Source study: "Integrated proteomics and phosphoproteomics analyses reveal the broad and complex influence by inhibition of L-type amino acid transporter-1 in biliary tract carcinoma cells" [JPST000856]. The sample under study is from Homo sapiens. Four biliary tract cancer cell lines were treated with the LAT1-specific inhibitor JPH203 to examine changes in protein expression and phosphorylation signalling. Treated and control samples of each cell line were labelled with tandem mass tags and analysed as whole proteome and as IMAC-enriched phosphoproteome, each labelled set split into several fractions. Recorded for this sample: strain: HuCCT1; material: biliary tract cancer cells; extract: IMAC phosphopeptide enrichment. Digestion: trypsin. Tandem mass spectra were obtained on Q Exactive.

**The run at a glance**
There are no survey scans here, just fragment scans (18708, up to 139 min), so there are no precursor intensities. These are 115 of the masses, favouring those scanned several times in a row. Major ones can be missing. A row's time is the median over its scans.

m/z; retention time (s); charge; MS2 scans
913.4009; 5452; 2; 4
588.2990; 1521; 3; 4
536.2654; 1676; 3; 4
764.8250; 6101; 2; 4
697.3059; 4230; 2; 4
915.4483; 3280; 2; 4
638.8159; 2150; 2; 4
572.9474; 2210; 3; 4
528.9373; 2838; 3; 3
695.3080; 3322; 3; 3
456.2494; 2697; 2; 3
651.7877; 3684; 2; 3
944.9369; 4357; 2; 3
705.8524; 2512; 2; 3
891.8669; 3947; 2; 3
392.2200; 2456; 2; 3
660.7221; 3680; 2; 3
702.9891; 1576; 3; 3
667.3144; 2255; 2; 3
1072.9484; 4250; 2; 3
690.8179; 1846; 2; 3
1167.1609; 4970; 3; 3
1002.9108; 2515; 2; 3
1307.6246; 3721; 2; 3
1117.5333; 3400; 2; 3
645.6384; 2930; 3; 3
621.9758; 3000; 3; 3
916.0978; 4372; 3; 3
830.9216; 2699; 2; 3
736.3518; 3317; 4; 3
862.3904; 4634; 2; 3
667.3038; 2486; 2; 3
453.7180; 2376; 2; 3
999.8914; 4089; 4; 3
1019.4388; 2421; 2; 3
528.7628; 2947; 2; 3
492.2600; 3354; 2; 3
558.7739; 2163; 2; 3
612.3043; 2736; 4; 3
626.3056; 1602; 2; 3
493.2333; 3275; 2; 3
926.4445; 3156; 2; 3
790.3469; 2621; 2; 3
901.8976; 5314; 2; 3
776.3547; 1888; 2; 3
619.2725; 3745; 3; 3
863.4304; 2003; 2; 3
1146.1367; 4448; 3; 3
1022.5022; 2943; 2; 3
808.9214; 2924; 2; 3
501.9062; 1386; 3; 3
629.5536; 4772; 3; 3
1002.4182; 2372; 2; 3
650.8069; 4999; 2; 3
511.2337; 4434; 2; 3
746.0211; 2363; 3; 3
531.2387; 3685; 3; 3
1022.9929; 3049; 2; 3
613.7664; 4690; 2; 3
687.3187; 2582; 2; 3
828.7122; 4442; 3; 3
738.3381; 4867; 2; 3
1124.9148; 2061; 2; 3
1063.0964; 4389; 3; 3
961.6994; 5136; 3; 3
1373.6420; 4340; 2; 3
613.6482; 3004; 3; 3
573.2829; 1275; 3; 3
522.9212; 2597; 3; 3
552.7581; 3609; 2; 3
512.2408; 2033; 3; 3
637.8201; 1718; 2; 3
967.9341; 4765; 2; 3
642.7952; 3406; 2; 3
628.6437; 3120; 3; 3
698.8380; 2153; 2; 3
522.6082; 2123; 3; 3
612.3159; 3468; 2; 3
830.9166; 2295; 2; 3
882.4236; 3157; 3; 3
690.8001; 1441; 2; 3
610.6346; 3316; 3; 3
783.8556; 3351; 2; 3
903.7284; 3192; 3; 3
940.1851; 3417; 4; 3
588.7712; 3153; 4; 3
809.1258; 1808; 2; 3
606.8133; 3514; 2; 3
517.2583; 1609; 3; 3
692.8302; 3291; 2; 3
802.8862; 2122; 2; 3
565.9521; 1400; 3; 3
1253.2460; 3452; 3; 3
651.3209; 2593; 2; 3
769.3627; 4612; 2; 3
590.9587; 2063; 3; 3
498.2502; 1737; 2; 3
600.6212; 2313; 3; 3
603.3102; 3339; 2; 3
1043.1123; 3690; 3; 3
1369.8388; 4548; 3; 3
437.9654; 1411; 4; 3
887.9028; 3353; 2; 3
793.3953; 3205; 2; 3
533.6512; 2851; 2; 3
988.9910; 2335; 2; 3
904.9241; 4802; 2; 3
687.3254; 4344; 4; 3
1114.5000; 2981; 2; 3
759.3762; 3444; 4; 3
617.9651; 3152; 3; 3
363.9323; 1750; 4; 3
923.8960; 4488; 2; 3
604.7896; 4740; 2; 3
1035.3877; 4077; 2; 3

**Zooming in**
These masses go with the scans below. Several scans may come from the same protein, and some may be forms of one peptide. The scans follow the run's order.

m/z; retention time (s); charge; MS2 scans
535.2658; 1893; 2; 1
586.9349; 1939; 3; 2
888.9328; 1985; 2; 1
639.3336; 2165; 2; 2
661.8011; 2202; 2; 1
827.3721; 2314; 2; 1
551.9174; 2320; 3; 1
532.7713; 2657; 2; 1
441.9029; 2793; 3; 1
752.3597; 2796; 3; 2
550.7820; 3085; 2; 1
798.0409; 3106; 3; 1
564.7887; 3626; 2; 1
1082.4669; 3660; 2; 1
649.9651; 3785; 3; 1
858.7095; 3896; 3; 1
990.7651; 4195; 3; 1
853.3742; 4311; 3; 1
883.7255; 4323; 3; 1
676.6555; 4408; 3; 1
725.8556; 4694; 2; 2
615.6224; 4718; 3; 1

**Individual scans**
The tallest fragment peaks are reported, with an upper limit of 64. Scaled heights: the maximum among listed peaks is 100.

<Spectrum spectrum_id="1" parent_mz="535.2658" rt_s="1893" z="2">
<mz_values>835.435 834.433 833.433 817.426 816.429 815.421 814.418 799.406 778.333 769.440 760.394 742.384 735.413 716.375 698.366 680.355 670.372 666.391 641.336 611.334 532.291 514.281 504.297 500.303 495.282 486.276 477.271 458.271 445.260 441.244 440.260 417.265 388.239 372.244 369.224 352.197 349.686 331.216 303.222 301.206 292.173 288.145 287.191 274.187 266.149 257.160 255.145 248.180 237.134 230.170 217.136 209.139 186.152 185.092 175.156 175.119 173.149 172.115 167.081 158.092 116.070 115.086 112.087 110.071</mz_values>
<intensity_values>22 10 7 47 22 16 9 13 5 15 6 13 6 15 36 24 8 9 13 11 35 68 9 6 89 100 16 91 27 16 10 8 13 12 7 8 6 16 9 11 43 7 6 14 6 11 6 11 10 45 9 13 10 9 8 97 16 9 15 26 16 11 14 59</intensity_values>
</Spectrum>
Peptide: (tmt)-TGGS(ph)PSVR
Est. probability: 95%
From: Msx2-interacting protein (SPEN, Q96T58)
Assigned peaks:
y1: 175.119
y2: 274.187
y4: 458.271
b1: 331.216
b2: 388.239
b3: 445.260
y1-NH3: 158.092
y2-NH3: 257.160
y4-H2O: 440.260
y4-NH3: 441.244
y7-H3PO4: 641.336
b4-H3PO4: 514.281
b5-H3PO4: 611.334
b6-H3PO4: 698.366
b6-H2O: 778.333
a1: 303.222
a3: 417.265
precursor-H3PO4^2+: 486.276
internal-PS-H2O: 167.081
internal-PS: 185.092
R-NH3 immonium: 112.087
intact tag: 230.170

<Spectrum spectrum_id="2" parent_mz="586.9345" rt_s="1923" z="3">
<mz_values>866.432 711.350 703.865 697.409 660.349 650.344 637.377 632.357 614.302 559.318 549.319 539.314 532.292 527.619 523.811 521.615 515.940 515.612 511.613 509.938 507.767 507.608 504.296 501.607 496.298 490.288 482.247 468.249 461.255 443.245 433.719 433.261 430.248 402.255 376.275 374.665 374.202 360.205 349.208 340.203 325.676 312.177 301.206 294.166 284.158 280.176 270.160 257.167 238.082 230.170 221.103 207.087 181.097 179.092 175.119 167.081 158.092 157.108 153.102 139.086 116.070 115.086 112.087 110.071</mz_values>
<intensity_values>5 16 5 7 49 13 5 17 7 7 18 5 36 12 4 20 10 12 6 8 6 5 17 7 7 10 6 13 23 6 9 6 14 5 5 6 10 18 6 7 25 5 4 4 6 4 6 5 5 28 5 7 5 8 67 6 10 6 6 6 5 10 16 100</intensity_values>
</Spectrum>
Peptide: (tmt)-GSSAQHS(ph)PSS(ph)LRR
Est. probability: 65%
Other contenders: (tmt)-GSSAQHS(ph)PS(ph)SLRR, 35%
Too few site-determining ions to place the modification firmly.
From: Endonuclease/exonuclease/phosphatase family domain-containing protein 1 (EEPD1, Q7L9B9)
Assigned peaks (first sequence):
y1: 175.119
b3: 461.255
b4: 532.292
b5: 660.349
y1-H2O: 157.108
y1-NH3: 158.092
y4-H3PO4^2+: 257.167
y6-H3PO4: 697.409
y6-H3PO4^2+: 349.208
b3-H2O: 443.245
b7-H3PO4: 866.432
b7-H3PO4^2+: 433.719
b8-H3PO4^2+: 482.247
a3: 433.261
a4: 504.296
a5: 632.357
H immonium: 110.071
R-NH3 immonium: 112.087
intact tag: 230.170

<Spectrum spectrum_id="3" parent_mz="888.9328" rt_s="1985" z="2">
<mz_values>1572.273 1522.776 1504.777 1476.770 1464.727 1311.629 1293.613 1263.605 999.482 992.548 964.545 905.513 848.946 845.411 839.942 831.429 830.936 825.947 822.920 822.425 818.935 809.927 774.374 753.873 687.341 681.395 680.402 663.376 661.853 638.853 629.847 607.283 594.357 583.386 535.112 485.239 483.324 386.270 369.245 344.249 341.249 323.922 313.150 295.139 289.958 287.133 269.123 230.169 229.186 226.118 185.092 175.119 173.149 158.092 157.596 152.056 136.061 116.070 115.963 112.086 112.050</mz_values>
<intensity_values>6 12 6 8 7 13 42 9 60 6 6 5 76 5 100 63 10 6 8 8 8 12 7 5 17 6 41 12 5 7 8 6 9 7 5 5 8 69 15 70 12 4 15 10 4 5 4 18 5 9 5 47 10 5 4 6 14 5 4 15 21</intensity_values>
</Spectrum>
Peptide: (tmt)-RPQS(ph)PGASPSQAER
Est. probability: 99%
From: Msx2-interacting protein (SPEN, Q96T58)
Assigned peaks:
y1: 175.119
y6: 687.341
y7: 774.374
y8: 845.411
y10: 999.482
b1: 386.270
b2: 483.324
y1-NH3: 158.092
y2-NH3: 287.133
y13-H3PO4: 1293.613
b3-NH3: 594.357
b4-H3PO4: 680.402
b7-H3PO4: 905.513
b8-H3PO4: 992.548
b13-H3PO4: 1504.777
a3: 583.386
precursor-H3PO4^2+: 839.942
internal-SP: 185.092
internal-PQ: 226.118
internal-PSQ-H2O: 295.139
internal-PSQ: 313.150
R-NH3 immonium: 112.086
intact tag: 230.169

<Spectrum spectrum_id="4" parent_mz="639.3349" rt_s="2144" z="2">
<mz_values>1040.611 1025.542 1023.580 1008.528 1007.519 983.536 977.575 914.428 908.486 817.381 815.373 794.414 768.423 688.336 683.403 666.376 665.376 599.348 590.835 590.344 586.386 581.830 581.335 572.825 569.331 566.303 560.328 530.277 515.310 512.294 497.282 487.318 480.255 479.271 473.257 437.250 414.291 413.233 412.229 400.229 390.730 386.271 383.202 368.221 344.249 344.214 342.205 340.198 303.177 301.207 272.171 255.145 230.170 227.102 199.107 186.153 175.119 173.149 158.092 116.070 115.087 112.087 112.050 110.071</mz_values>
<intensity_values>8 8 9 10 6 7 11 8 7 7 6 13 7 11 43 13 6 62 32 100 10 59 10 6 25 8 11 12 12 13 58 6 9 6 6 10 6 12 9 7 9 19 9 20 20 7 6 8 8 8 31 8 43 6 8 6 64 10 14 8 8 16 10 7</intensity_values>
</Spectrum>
Peptide: (tmt)-REVS(ph)PPGAR
Est. probability: 99%
From: Biorientation of chromosomes in cell division protein 1-like 1 (BOD1L1, Q8NFC6)
Assigned peaks:
y1: 175.119
y3: 303.177
y4: 400.229
y5: 497.282
b1: 386.271
b2: 515.310
y1-NH3: 158.092
y4-NH3: 383.202
y5-NH3: 480.255
y6-H3PO4: 566.303
y7-H3PO4: 665.376
y8-H3PO4: 794.414
b4-H3PO4: 683.403
b4-H3PO4^2+: 342.205
b5-H3PO4^2+: 390.730
a2: 487.318
a3: 586.386
precursor-H3PO4^2+: 590.344
R-NH3 immonium: 112.087
intact tag: 230.170

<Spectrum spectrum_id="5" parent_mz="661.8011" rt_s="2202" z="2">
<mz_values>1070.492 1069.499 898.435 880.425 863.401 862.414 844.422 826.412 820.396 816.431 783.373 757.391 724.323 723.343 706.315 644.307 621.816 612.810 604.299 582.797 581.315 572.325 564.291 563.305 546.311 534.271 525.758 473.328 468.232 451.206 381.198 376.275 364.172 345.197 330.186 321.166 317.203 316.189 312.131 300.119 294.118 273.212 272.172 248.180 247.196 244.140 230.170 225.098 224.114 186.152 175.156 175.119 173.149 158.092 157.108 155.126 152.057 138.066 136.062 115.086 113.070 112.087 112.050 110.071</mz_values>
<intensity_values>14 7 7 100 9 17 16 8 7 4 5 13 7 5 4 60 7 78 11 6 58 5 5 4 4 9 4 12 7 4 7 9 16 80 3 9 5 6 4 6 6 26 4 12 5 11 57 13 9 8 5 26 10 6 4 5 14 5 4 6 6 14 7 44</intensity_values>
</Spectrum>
Peptide: (tmt)-DPSDLSHS(ph)R
Est. probability: 99%
From: Endonuclease/exonuclease/phosphatase family domain-containing protein 1 (EEPD1, Q7L9B9)
Assigned peaks:
y1: 175.119
b1: 345.197
b4: 644.307
b5: 757.391
b6: 844.422
y1-H2O: 157.108
y1-NH3: 158.092
y2-H3PO4: 244.140
y3-H3PO4: 381.198
y4-H3PO4: 468.232
y5-H3PO4: 581.315
y7-H3PO4: 783.373
y8-H3PO4: 880.425
b6-H2O: 826.412
b8-H3PO4^2+: 525.758
a1: 317.203
a6: 816.431
precursor-H3PO4^2+: 612.810
internal-SH: 225.098
internal-PSD: 300.119
H immonium: 110.071
R-NH3 immonium: 112.087
intact tag: 230.170

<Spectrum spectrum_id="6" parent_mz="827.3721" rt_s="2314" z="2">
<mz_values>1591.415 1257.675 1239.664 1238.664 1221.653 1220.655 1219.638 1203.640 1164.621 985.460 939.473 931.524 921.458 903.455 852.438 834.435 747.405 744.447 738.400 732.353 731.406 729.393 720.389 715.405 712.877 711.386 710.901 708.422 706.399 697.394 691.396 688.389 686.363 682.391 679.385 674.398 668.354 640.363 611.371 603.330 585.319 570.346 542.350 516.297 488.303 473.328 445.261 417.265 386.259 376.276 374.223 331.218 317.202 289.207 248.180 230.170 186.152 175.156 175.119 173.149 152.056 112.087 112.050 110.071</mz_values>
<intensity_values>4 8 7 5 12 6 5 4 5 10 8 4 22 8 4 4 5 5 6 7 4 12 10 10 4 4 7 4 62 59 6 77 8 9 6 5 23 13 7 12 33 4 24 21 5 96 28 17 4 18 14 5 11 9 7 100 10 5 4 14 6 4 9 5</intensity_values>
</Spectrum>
Peptide: (tmt)-SGAASM(ox)PS(ph)S(ph)PK(tmt)
Est. probability: 90%
Other contenders: (tmt)-SGAAS(ph)M(ox)PSS(ph)PK(tmt), 10%
Too few site-determining ions to place the modification firmly.
From: Pleckstrin homology-like domain family B member 2 (PHLDB2, Q86SQ0)
Assigned peaks (first sequence):
y1: 376.276
y2: 473.328
b1: 317.202
b2: 374.223
b3: 445.261
b4: 516.297
b5: 603.330
y3-H3PO4: 542.350
b5-H2O: 585.319
b6-CH4SO: 686.363
b6-H2O: 732.353
a1: 289.207
a3: 417.265
a4: 488.303
intact tag: 230.170

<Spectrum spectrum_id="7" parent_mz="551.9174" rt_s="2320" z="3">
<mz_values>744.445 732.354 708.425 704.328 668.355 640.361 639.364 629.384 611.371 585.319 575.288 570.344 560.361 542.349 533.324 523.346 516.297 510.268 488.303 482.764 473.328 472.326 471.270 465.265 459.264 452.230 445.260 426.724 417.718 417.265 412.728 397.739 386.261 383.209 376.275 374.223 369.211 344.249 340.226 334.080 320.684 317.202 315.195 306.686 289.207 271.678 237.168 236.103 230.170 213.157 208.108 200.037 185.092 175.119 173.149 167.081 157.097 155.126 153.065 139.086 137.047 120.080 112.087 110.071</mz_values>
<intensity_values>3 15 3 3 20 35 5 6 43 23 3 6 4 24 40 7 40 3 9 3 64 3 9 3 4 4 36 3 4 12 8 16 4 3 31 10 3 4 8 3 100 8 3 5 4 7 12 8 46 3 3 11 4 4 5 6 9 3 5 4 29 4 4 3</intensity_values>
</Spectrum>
Same neutral mass as scan 6, at another charge and at about the same time. A modification may sit on another residue here, which would move the fragments between the two sites. The peaks in common include scan 6's b1, b2, b3, b4, y1 and y2.
Peptide: (tmt)-SGAAS(ph)M(ox)PSS(ph)PK(tmt)
Est. probability: 85%
Other contenders: (tmt)-SGAAS(ph)M(ox)PS(ph)SPK(tmt), 10%
Too few site-determining ions to place the modification firmly.
From: Pleckstrin homology-like domain family B member 2 (PHLDB2, Q86SQ0)
Assigned peaks (first sequence):
y1: 376.275
y2: 473.328
y2^2+: 237.168
b1: 317.202
b2: 374.223
b3: 445.260
b4: 516.297
y3-H3PO4: 542.349
y3-H3PO4^2+: 271.678
y4-H3PO4: 629.384
y4-H3PO4^2+: 315.195
b5-H3PO4: 585.319
b6-H3PO4: 732.354
a1: 289.207
a3: 417.265
a4: 488.303
intact tag: 230.170

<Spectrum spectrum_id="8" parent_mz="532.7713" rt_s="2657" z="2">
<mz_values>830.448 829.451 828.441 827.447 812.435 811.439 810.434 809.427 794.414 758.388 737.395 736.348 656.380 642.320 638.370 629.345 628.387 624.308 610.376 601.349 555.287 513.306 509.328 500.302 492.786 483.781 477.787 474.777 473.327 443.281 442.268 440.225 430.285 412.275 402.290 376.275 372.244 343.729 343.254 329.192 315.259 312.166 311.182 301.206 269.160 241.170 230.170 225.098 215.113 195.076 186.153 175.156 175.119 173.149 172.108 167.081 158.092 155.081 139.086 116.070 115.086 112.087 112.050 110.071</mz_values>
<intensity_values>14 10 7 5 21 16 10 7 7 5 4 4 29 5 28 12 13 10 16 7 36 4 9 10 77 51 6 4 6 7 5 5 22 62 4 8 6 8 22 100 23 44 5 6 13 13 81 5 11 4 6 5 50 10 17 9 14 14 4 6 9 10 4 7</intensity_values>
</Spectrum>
Peptide: (tmt)-LS(ph)PEPGR
Est. probability: 99%
From: Box C/D snoRNA protein 1 (ZNHIT6, Q9NWK9)
Assigned peaks:
y1: 175.119
y3: 329.192
y5: 555.287
b1: 343.254
b4: 736.348
y1-NH3: 158.092
y2-NH3: 215.113
y3-H2O: 311.182
y3-NH3: 312.166
y4-H2O: 440.225
y6-H3PO4: 624.308
b2-H3PO4: 412.275
b3-H3PO4: 509.328
b4-H3PO4: 638.370
a1: 315.259
precursor-H3PO4^2+: 483.781
internal-PG: 155.081
R-NH3 immonium: 112.087
intact tag: 230.170

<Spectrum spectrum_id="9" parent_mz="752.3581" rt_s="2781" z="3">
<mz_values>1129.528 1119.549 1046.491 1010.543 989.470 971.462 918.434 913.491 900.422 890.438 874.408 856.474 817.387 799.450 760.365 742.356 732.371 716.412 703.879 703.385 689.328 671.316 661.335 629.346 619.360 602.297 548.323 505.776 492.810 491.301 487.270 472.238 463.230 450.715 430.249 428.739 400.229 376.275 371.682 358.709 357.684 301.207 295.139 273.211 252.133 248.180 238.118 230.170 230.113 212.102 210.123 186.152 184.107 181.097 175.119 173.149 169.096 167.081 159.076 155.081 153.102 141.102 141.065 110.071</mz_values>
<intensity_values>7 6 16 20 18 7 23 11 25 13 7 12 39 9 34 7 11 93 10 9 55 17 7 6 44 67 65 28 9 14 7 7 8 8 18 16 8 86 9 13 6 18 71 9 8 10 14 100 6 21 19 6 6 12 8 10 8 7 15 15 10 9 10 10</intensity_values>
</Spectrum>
Peptide: (tmt)-AEGDSAGTAGTPGGT(ph)PAGDK(tmt)
Est. probability: 99%
From: SWI/SNF-related matrix-associated actin-dependent regulator of chromatin subfamily D member 2 (SMARCD2, Q92925)
Assigned peaks:
y1: 376.275
y2: 491.301
y3: 548.323
y4: 619.360
y5: 716.412
y5^2+: 358.709
b1: 301.207
b2: 430.249
b3: 487.270
b4: 602.297
b5: 689.328
b6: 760.365
b7: 817.387
b8: 918.434
b9: 989.470
b10: 1046.491
y6-H3PO4: 799.450
y6-H3PO4^2+: 400.229
y7-H3PO4: 856.474
y7-H3PO4^2+: 428.739
y8-H3PO4: 913.491
y9-H3PO4: 1010.543
y9-H3PO4^2+: 505.776
b5-H2O: 671.316
b6-H2O: 742.356
b8-H2O: 900.422
b9-H2O: 971.462
b11-H2O: 1129.528
a1: 273.211
a5: 661.335
a6: 732.371
a8: 890.438
internal-SA-H2O: 141.065
internal-PA-CO: 141.102
internal-PG: 155.081
internal-SA: 159.076
internal-PA: 169.096
internal-PGG: 212.102
internal-AGT: 230.113
intact tag: 230.170

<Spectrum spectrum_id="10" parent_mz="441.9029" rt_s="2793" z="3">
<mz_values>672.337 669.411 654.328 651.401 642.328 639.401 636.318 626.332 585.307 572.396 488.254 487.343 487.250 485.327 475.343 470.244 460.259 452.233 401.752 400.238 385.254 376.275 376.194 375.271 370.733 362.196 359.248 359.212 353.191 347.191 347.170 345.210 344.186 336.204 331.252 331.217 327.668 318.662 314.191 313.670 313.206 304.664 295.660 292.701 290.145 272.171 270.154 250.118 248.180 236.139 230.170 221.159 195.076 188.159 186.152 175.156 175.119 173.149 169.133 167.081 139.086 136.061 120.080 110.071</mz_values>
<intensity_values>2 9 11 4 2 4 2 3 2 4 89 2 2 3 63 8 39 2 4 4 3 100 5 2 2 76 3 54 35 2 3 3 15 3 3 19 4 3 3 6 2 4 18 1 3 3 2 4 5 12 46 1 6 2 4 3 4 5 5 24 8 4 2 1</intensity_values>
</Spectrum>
Peptide: (tmt)-EEPS(ph)PVK(tmt)
Est. probability: 99%
From: Microtubule-associated protein 1B (MAP1B, P46821)
Assigned peaks:
y1: 376.275
y2: 475.343
y3: 572.396
b1: 359.212
b2: 488.254
b3: 585.307
y1-NH3: 359.248
b2-H2O: 470.244
b4-H3PO4: 654.328
a1: 331.217
a2: 460.259
intact tag: 230.170

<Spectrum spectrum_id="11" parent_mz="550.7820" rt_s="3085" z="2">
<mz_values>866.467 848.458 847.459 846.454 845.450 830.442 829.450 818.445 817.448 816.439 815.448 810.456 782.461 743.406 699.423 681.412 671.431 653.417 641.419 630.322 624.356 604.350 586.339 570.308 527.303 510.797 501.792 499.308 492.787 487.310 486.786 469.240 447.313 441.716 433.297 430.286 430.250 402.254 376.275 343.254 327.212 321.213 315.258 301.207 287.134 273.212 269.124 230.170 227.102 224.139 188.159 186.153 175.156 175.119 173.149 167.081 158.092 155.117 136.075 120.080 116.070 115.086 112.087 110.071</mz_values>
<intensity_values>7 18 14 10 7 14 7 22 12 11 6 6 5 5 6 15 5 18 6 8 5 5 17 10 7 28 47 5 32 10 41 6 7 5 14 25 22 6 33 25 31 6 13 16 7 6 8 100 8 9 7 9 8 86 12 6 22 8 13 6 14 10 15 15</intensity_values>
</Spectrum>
Peptide: (tmt)-LSS(ph)SLER
Est. probability: 60%
Other contenders: (tmt)-LSSS(ph)LER, 35%
Too few site-determining ions to place the modification firmly.
From: Msx2-interacting protein (SPEN, Q96T58)
Assigned peaks (first sequence):
y1: 175.119
b1: 343.254
b2: 430.286
y1-NH3: 158.092
y2-NH3: 287.134
b3-H3PO4: 499.308
b4-H3PO4: 586.339
b5-H3PO4: 699.423
a1: 315.258
precursor-H3PO4^2+: 501.792
R-NH3 immonium: 112.087
intact tag: 230.170

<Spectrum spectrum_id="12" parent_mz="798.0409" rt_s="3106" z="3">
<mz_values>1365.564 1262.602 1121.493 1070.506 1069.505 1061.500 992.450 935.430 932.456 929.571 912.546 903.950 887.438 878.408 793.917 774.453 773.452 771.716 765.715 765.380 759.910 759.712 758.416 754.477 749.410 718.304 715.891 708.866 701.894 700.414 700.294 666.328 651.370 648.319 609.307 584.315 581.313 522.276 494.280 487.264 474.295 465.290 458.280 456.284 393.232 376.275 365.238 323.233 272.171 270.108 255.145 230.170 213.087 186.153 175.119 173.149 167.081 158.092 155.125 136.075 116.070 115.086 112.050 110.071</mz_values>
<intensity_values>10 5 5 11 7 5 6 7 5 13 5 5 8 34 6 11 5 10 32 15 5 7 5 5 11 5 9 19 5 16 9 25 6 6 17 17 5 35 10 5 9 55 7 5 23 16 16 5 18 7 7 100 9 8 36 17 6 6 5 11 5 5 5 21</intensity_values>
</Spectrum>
Peptide: (tmt)-YESGPDGGEEDGTGS(ph)LK(tmt)R
Est. probability: 50%
Other contenders: (tmt)-YESGPDGGEEDGT(ph)GSLK(tmt)R, 50%
Too few site-determining ions to place the modification firmly.
From: Isoform N of Kinesin light chain 1 (KLC1, Q07866-6)
Assigned peaks (first sequence):
y1: 175.119
y3^2+: 323.233
b1: 393.232
b2: 522.276
b3: 609.307
b4: 666.328
b6: 878.408
b7: 935.430
b8: 992.450
b9: 1121.493
b11: 1365.564
y1-NH3: 158.092
y7-H3PO4: 929.571
y7-H3PO4^2+: 465.290
y12-H3PO4^2+: 708.866
b4-H2O: 648.319
a1: 365.238
a2: 494.280
a3: 581.313
precursor-H3PO4^3+: 765.380
internal-PD: 213.087
internal-GPD: 270.108
Y immonium: 136.075
intact tag: 230.170
precursor-H3PO4^3+ M+1: 765.715

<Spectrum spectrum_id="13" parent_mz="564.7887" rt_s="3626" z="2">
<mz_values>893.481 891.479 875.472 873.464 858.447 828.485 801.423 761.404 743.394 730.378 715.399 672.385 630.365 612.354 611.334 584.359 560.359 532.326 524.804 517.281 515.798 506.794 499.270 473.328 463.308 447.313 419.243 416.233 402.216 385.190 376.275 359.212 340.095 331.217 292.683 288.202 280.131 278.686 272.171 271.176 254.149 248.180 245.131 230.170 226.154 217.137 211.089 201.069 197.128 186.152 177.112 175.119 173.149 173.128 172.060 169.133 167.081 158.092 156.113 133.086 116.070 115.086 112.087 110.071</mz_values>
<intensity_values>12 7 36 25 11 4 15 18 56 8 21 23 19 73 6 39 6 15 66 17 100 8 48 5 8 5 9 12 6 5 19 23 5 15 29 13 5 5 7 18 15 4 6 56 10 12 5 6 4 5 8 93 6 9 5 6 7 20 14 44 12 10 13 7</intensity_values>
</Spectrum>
Peptide: (tmt)-EGT(ph)LMIR
Est. probability: 99%
From: TRAF2 and NCK-interacting protein kinase (TNIK, Q9UKE5)
Assigned peaks:
y1: 175.119
y2: 288.202
y3: 419.243
y4: 532.326
b1: 359.212
b2: 416.233
y1-NH3: 158.092
y2-NH3: 271.176
y3-NH3: 402.216
y6-H3PO4: 672.385
b3-H3PO4: 499.270
b4-H3PO4: 612.354
b5-H3PO4: 743.394
a1: 331.217
precursor-H3PO4^2+: 515.798
internal-LM-CO: 217.137
internal-LM: 245.131
R-NH3 immonium: 112.087
intact tag: 230.170

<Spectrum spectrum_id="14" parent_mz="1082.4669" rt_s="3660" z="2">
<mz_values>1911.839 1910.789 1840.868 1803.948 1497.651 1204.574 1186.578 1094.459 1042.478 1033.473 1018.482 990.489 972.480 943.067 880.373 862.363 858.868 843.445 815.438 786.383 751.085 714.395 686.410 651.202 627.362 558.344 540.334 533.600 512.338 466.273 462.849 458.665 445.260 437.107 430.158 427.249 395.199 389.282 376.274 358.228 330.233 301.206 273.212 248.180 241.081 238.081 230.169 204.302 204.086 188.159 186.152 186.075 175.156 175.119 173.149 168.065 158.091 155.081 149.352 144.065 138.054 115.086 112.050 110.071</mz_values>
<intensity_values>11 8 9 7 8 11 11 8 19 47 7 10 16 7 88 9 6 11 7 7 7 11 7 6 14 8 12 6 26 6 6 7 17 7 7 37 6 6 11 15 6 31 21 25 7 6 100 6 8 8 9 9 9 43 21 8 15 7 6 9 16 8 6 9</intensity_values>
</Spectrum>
Peptide: (tmt)-AGSIS(ph)SEEVDGSQGNMMR
Est. probability: 60%
Other contenders: (tmt)-AGSISS(ph)EEVDGSQGNMMR, 35%
Too few site-determining ions to place the modification firmly.
From: Biorientation of chromosomes in cell division protein 1-like 1 (BOD1L1, Q8NFC6)
Assigned peaks (first sequence):
y1: 175.119
y8: 880.373
b1: 301.206
b2: 358.228
b3: 445.260
b4: 558.344
y1-NH3: 158.091
y8-H2O: 862.363
b3-H2O: 427.249
b4-H2O: 540.334
b5-H3PO4: 627.362
b6-H3PO4: 714.395
b7-H3PO4: 843.445
b8-H3PO4: 972.480
b10-H3PO4: 1186.578
a1: 273.212
a2: 330.233
precursor-H3PO4^2+: 1033.473
intact tag: 230.169

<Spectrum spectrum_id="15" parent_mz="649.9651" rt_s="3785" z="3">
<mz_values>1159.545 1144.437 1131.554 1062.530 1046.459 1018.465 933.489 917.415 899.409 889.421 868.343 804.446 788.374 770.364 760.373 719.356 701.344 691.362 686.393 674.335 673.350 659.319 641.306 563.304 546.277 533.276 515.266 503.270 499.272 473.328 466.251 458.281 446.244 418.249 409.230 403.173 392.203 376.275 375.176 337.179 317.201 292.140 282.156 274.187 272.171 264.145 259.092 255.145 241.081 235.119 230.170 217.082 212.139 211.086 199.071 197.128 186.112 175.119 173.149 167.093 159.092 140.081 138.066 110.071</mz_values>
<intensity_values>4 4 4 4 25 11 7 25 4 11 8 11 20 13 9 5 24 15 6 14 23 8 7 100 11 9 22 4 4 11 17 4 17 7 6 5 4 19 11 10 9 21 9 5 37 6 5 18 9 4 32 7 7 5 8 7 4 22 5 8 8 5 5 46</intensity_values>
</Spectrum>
Peptide: (tmt)-SESWS(ph)EELQPGHPR
Est. probability: 99%
From: Junctional cadherin 5-associated protein (JCAD, Q9P266)
Assigned peaks:
y1: 175.119
y2: 272.171
y3: 409.230
y4: 466.251
y5: 563.304
y5^2+: 282.156
y6: 691.362
y7: 804.446
y8: 933.489
y9: 1062.530
b1: 317.201
b2: 446.244
b3: 533.276
b4: 719.356
b7: 1144.437
y2-NH3: 255.145
y3-NH3: 392.203
y5-NH3: 546.277
y6-NH3: 674.335
y10-H3PO4: 1131.554
y11-H3PO4^2+: 659.319
b3-H2O: 515.266
b4-H2O: 701.344
b5-H3PO4: 788.374
b5-H2O: 868.343
b6-H3PO4: 917.415
b7-H3PO4: 1046.459
b8-H3PO4: 1159.545
a2: 418.249
internal-ES-H2O: 199.071
internal-ES: 217.082
internal-HP: 235.119
internal-EE-H2O: 241.081
internal-EE: 259.092
internal-PGH: 292.140
H immonium: 110.071
W immonium: 159.092
intact tag: 230.170

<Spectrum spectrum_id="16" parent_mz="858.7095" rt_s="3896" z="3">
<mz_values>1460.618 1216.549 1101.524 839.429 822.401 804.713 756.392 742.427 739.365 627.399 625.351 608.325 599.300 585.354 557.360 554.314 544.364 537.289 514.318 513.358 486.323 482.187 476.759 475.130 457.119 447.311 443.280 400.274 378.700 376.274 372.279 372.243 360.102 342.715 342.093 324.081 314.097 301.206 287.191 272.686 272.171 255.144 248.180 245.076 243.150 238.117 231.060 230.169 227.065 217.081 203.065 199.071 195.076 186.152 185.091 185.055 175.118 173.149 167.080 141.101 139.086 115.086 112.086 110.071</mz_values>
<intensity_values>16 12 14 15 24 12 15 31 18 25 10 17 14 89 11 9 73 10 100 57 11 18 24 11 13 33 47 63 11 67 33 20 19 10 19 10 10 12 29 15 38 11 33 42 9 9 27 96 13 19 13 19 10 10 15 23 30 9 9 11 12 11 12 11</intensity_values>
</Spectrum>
Peptide: (tmt)-GIINDDEDDEDLM(ox)MAS(ph)GRPR
Est. probability: 95%
From: WD repeat and HMG-box DNA-binding protein 1 (WDHD1, O75717)
Assigned peaks:
y1: 175.118
y2: 272.171
y4^2+: 243.150
b1: 287.191
b2: 400.274
b3: 513.358
b4: 627.399
b5: 742.427
b8: 1101.524
b9: 1216.549
b11: 1460.618
y2-NH3: 255.144
y5-H3PO4: 554.314
y6-H3PO4: 625.351
y7-H3PO4: 756.392
y7-H3PO4^2+: 378.700
a2: 372.279
internal-DDE-H2O: 342.093
internal-DDE: 360.102
internal-DDED: 475.130
R-NH3 immonium: 112.086
intact tag: 230.169

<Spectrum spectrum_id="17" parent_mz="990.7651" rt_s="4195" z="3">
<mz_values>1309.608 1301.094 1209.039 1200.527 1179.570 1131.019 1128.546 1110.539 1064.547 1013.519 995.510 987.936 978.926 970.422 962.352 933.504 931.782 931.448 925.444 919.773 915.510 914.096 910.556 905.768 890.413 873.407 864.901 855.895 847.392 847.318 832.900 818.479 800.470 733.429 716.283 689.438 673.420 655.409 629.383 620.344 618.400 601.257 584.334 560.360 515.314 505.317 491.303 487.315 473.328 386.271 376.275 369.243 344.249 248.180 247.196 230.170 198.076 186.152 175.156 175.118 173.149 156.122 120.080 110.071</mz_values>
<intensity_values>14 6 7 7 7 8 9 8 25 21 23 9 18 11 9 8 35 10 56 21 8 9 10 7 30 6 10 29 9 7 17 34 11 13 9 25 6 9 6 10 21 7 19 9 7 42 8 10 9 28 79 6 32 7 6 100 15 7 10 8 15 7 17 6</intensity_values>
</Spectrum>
Peptide: (tmt)-RES(ph)VAS(ph)GDDRAEEDMDEAIEK(tmt)
Est. probability: 99%
From: Microtubule-associated protein 1B (MAP1B, P46821)
Assigned peaks:
y1: 376.275
y2: 505.317
y3: 618.400
y4: 689.438
y5: 818.479
y6: 933.504
y7: 1064.547
y8: 1179.570
y12^2+: 832.900
y13^2+: 890.413
b1: 386.271
b2: 515.314
y5-H2O: 800.470
b3-H3PO4: 584.334
a2: 487.315
intact tag: 230.170

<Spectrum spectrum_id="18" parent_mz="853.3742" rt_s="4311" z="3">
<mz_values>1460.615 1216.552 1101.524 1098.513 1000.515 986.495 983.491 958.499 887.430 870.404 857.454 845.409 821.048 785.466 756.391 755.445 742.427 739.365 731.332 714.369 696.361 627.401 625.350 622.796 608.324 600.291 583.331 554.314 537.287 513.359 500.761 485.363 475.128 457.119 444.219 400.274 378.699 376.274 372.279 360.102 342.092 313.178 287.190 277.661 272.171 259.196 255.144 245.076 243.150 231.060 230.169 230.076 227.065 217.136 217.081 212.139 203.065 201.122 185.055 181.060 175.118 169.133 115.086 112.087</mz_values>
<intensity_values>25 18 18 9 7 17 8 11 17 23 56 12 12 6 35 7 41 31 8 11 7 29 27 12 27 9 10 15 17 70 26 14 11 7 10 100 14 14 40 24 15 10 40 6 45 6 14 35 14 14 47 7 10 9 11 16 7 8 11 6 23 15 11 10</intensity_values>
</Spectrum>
Compared with scan 16, this peptide measures about 16.01 Da lighter. Recurring here: that scan's b4, b5, b8, b9, b11, y1, y2 and y4^2+.
Peptide: (tmt)-GIINDDEDDEDLMMAS(ph)GRPR
Est. probability: 99%
From: WD repeat and HMG-box DNA-binding protein 1 (WDHD1, O75717)
Assigned peaks:
y1: 175.118
y2: 272.171
y4^2+: 243.150
b1: 287.190
b2: 400.274
b3: 513.359
b4: 627.401
b5: 742.427
b6: 857.454
b7: 986.495
b8: 1101.524
b9: 1216.552
b11: 1460.615
y2-NH3: 255.144
y5-H3PO4: 554.314
y5-H3PO4^2+: 277.661
y6-H3PO4: 625.350
y6-H3PO4^2+: 313.178
y7-H3PO4: 756.391
y7-H3PO4^2+: 378.699
y8-H3PO4: 887.430
y8-H3PO4^2+: 444.219
y9-H3PO4: 1000.515
y9-H3PO4^2+: 500.761
y11-H3PO4^2+: 622.796
a1: 259.196
a2: 372.279
a3: 485.363
a7: 958.499
internal-DD-CO: 203.065
internal-DE-CO: 217.081
internal-DE-H2O: 227.065
internal-ND: 230.076
internal-DD: 231.060
internal-DE: 245.076
internal-DDE-H2O: 342.092
internal-DDE: 360.102
internal-DDED: 475.128
R-NH3 immonium: 112.087
intact tag: 230.169

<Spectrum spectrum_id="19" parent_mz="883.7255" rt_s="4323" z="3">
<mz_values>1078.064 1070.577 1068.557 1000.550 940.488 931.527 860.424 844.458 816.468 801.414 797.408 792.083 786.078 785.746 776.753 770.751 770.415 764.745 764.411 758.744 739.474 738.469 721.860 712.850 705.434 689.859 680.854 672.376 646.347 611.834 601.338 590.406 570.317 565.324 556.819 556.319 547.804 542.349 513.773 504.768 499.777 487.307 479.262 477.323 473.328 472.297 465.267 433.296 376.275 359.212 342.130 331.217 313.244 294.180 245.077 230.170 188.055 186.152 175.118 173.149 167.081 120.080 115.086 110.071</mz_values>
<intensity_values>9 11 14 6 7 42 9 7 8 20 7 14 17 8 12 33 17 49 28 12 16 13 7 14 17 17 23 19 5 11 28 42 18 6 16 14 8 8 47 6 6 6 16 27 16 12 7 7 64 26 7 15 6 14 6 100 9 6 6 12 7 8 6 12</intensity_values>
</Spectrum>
Peptide: (tmt)-ELEAERS(ph)LM(ox)S(ph)S(ph)PEDLTK(tmt)
Est. probability: 99%
From: Microtubule-associated protein 1B (MAP1B, P46821)
Assigned peaks:
y1: 376.275
y2: 477.323
y3: 590.406
y4: 705.434
y6: 931.527
b1: 359.212
b2: 472.297
b3: 601.338
b4: 672.376
b5: 801.414
b6^2+: 479.262
y5-H2O: 816.468
y7-H3PO4: 1000.550
b6-NH3: 940.488
b7-H3PO4^2+: 513.773
b8-H3PO4^2+: 570.317
a1: 331.217
internal-PED: 342.130
intact tag: 230.170

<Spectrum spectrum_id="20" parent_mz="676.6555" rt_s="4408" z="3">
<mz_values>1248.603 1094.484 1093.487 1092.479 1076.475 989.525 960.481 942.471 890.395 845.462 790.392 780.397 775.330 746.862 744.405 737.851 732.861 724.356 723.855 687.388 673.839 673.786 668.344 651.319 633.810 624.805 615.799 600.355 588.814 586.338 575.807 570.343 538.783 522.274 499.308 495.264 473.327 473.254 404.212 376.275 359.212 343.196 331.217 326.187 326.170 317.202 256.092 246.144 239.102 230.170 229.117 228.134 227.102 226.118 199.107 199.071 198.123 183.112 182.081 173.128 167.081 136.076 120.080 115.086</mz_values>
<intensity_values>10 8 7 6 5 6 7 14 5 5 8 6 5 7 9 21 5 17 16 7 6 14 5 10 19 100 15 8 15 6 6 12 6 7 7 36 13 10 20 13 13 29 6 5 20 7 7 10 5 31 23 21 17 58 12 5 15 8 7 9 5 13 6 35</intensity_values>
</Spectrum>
Peptide: (tmt)-EYERVT(ph)SGDPELPQV
Est. probability: 95%
Other contenders: (tmt)-EYERVTS(ph)GDPELPQV, 5%
Too few site-determining ions to place the modification firmly.
From: Proepiregulin (EREG, O14944)
Assigned peaks (first sequence):
y2: 246.144
y3: 343.196
b1: 359.212
b2: 522.274
b3: 651.319
b4^2+: 404.212
b9^2+: 673.786
y2-H2O: 228.134
y2-NH3: 229.117
y3-NH3: 326.170
b4-NH3: 790.392
b6-H3PO4: 989.525
b6-H3PO4^2+: 495.264
b7-H3PO4^2+: 538.783
b9-H3PO4: 1248.603
b9-H3PO4^2+: 624.805
b11-H3PO4^2+: 737.851
a1: 331.217
internal-PQ-CO: 198.123
internal-PE-CO: 199.107
internal-PQ: 226.118
internal-PE: 227.102
Y immonium: 136.076
intact tag: 230.170

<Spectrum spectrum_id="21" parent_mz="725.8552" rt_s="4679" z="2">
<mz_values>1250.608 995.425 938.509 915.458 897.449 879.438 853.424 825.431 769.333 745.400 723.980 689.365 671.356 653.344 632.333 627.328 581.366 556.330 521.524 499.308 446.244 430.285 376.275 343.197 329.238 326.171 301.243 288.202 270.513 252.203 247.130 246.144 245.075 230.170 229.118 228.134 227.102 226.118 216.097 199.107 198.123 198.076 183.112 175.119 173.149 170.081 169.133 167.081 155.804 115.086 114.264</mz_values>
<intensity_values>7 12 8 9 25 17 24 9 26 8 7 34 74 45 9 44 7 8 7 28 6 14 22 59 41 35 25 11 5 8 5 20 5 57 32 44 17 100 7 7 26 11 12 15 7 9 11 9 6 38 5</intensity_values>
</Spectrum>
Peptide: (tmt)-VTS(ph)GDPELPQV
Est. probability: 98%
From: Proepiregulin (EREG, O14944)
Assigned peaks:
y2: 246.144
y3: 343.197
b1: 329.238
b2: 430.285
b5: 769.333
b7: 995.425
y2-H2O: 228.134
y2-NH3: 229.118
y3-NH3: 326.171
b3-H3PO4: 499.308
b4-H3PO4: 556.330
b5-H3PO4: 671.356
b7-H3PO4: 897.449
a1: 301.243
intact tag: 230.170

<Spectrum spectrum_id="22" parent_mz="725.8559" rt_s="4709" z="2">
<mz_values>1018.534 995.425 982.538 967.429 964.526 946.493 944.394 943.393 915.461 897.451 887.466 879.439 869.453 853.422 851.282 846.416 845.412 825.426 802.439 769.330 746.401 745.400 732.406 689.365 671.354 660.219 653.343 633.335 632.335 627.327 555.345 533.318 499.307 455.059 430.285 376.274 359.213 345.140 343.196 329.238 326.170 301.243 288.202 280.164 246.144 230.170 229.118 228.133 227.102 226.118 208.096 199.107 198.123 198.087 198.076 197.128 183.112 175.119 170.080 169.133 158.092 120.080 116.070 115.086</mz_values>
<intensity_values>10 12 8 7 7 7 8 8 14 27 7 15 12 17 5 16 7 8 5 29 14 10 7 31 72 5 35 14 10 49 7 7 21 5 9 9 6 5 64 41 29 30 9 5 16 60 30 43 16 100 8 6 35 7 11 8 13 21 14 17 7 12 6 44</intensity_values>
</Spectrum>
The same precursor as scan 21. Shared peaks include that scan's b1, b2, b5, b7, y2 and y3.
Peptide: (tmt)-VTS(ph)GDPELPQV
Est. probability: 98%
From: Proepiregulin (EREG, O14944)
Assigned peaks:
y2: 246.144
y3: 343.196
b1: 329.238
b2: 430.285
b5: 769.330
b7: 995.425
y2-H2O: 228.133
y2-NH3: 229.118
y3-NH3: 326.170
b3-H3PO4: 499.307
b5-H3PO4: 671.354
b7-H3PO4: 897.451
a1: 301.243
a7: 967.429
intact tag: 230.170

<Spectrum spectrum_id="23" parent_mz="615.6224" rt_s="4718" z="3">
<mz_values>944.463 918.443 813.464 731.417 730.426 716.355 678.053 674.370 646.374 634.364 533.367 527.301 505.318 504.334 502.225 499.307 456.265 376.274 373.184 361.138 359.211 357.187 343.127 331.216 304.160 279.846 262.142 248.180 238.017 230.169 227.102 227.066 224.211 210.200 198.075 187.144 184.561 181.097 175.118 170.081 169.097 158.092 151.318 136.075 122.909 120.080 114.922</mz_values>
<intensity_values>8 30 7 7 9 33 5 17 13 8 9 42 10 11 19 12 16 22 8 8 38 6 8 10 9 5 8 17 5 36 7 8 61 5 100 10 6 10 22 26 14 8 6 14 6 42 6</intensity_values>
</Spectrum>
Peptide: (tmt)-EPAFEDITLES(ph)ER
Est. probability: 95%
From: Pre-mRNA-processing factor 40 homolog A (PRPF40A, O75400)
Assigned peaks:
y1: 175.118
y2: 304.160
b1: 359.211
b2: 456.265
b3: 527.301
b4: 674.370
b6: 918.443
y1-NH3: 158.092
y3-H3PO4: 373.184
y4-H3PO4: 502.225
y6-H3PO4: 716.355
y8-H3PO4: 944.463
a1: 331.216
a3: 499.307
a4: 646.374
internal-PA: 169.097
F immonium: 120.080
intact tag: 230.169

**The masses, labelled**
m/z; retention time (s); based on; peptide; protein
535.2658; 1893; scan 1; (tmt)-TGGS(ph)PSVR; SPEN
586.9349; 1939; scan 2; (tmt)-GSSAQHS(ph)PSS(ph)LRR (site uncertain); EEPD1
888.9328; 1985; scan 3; (tmt)-RPQS(ph)PGASPSQAER; SPEN
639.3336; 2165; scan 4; (tmt)-REVS(ph)PPGAR; BOD1L1
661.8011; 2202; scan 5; (tmt)-DPSDLSHS(ph)R; EEPD1
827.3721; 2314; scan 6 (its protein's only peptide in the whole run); (tmt)-SGAASM(ox)PS(ph)S(ph)PK(tmt) (site uncertain); PHLDB2 (rests on one peptide)
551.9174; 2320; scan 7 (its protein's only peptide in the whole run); (tmt)-SGAAS(ph)M(ox)PSS(ph)PK(tmt) (site uncertain); PHLDB2 (rests on one peptide)
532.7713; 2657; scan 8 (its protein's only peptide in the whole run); (tmt)-LS(ph)PEPGR; ZNHIT6 (rests on one peptide)
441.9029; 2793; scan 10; (tmt)-EEPS(ph)PVK(tmt); MAP1B
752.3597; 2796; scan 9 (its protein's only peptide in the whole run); (tmt)-AEGDSAGTAGTPGGT(ph)PAGDK(tmt); SMARCD2 (rests on one peptide)
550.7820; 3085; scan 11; (tmt)-LSS(ph)SLER (site uncertain); SPEN
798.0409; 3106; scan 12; (tmt)-YESGPDGGEEDGTGS(ph)LK(tmt)R (site uncertain); KLC1
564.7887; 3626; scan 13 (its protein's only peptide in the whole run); (tmt)-EGT(ph)LMIR; TNIK (rests on one peptide)
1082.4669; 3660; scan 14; (tmt)-AGSIS(ph)SEEVDGSQGNMMR (site uncertain); BOD1L1
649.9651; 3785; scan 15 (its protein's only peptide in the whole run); (tmt)-SESWS(ph)EELQPGHPR; JCAD (rests on one peptide)
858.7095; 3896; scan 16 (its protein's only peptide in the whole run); (tmt)-GIINDDEDDEDLM(ox)MAS(ph)GRPR; WDHD1 (rests on one peptide)
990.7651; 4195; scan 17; (tmt)-RES(ph)VAS(ph)GDDRAEEDMDEAIEK(tmt); MAP1B
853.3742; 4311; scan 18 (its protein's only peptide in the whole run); (tmt)-GIINDDEDDEDLMMAS(ph)GRPR; WDHD1 (rests on one peptide)
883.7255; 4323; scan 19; (tmt)-ELEAERS(ph)LM(ox)S(ph)S(ph)PEDLTK(tmt); MAP1B
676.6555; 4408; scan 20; (tmt)-EYERVT(ph)SGDPELPQV (site uncertain); EREG
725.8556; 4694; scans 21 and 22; (tmt)-VTS(ph)GDPELPQV; EREG
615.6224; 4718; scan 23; (tmt)-EPAFEDITLES(ph)ER; PRPF40A

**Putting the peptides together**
- Scans 1, 3 and 11: 3 peptides of Msx2-interacting protein (SPEN, Q96T58). These scans cover residues 733-746, 1258-1265 and 1422-1428 of its 3664 residues.
- Scans 2 and 5: 2 peptides of Endonuclease/exonuclease/phosphatase family domain-containing protein 1 (EEPD1, Q7L9B9). These scans cover residues 14-22 and 104-116 of its 569 residues.
- Scans 4 and 14: 2 peptides of Biorientation of chromosomes in cell division protein 1-like 1 (BOD1L1, Q8NFC6). These scans cover residues 1699-1716 and 3026-3034 of its 3051 residues.
- Scans 10, 17 and 19: 3 peptides of Microtubule-associated protein 1B (MAP1B, P46821). These scans cover residues 611-617, 822-838 and 990-1010 of its 2468 residues.
- Scans 20, 21 and 22: 2 peptides of Proepiregulin (EREG, O14944). These scans cover residues 155-169 of its 169 residues.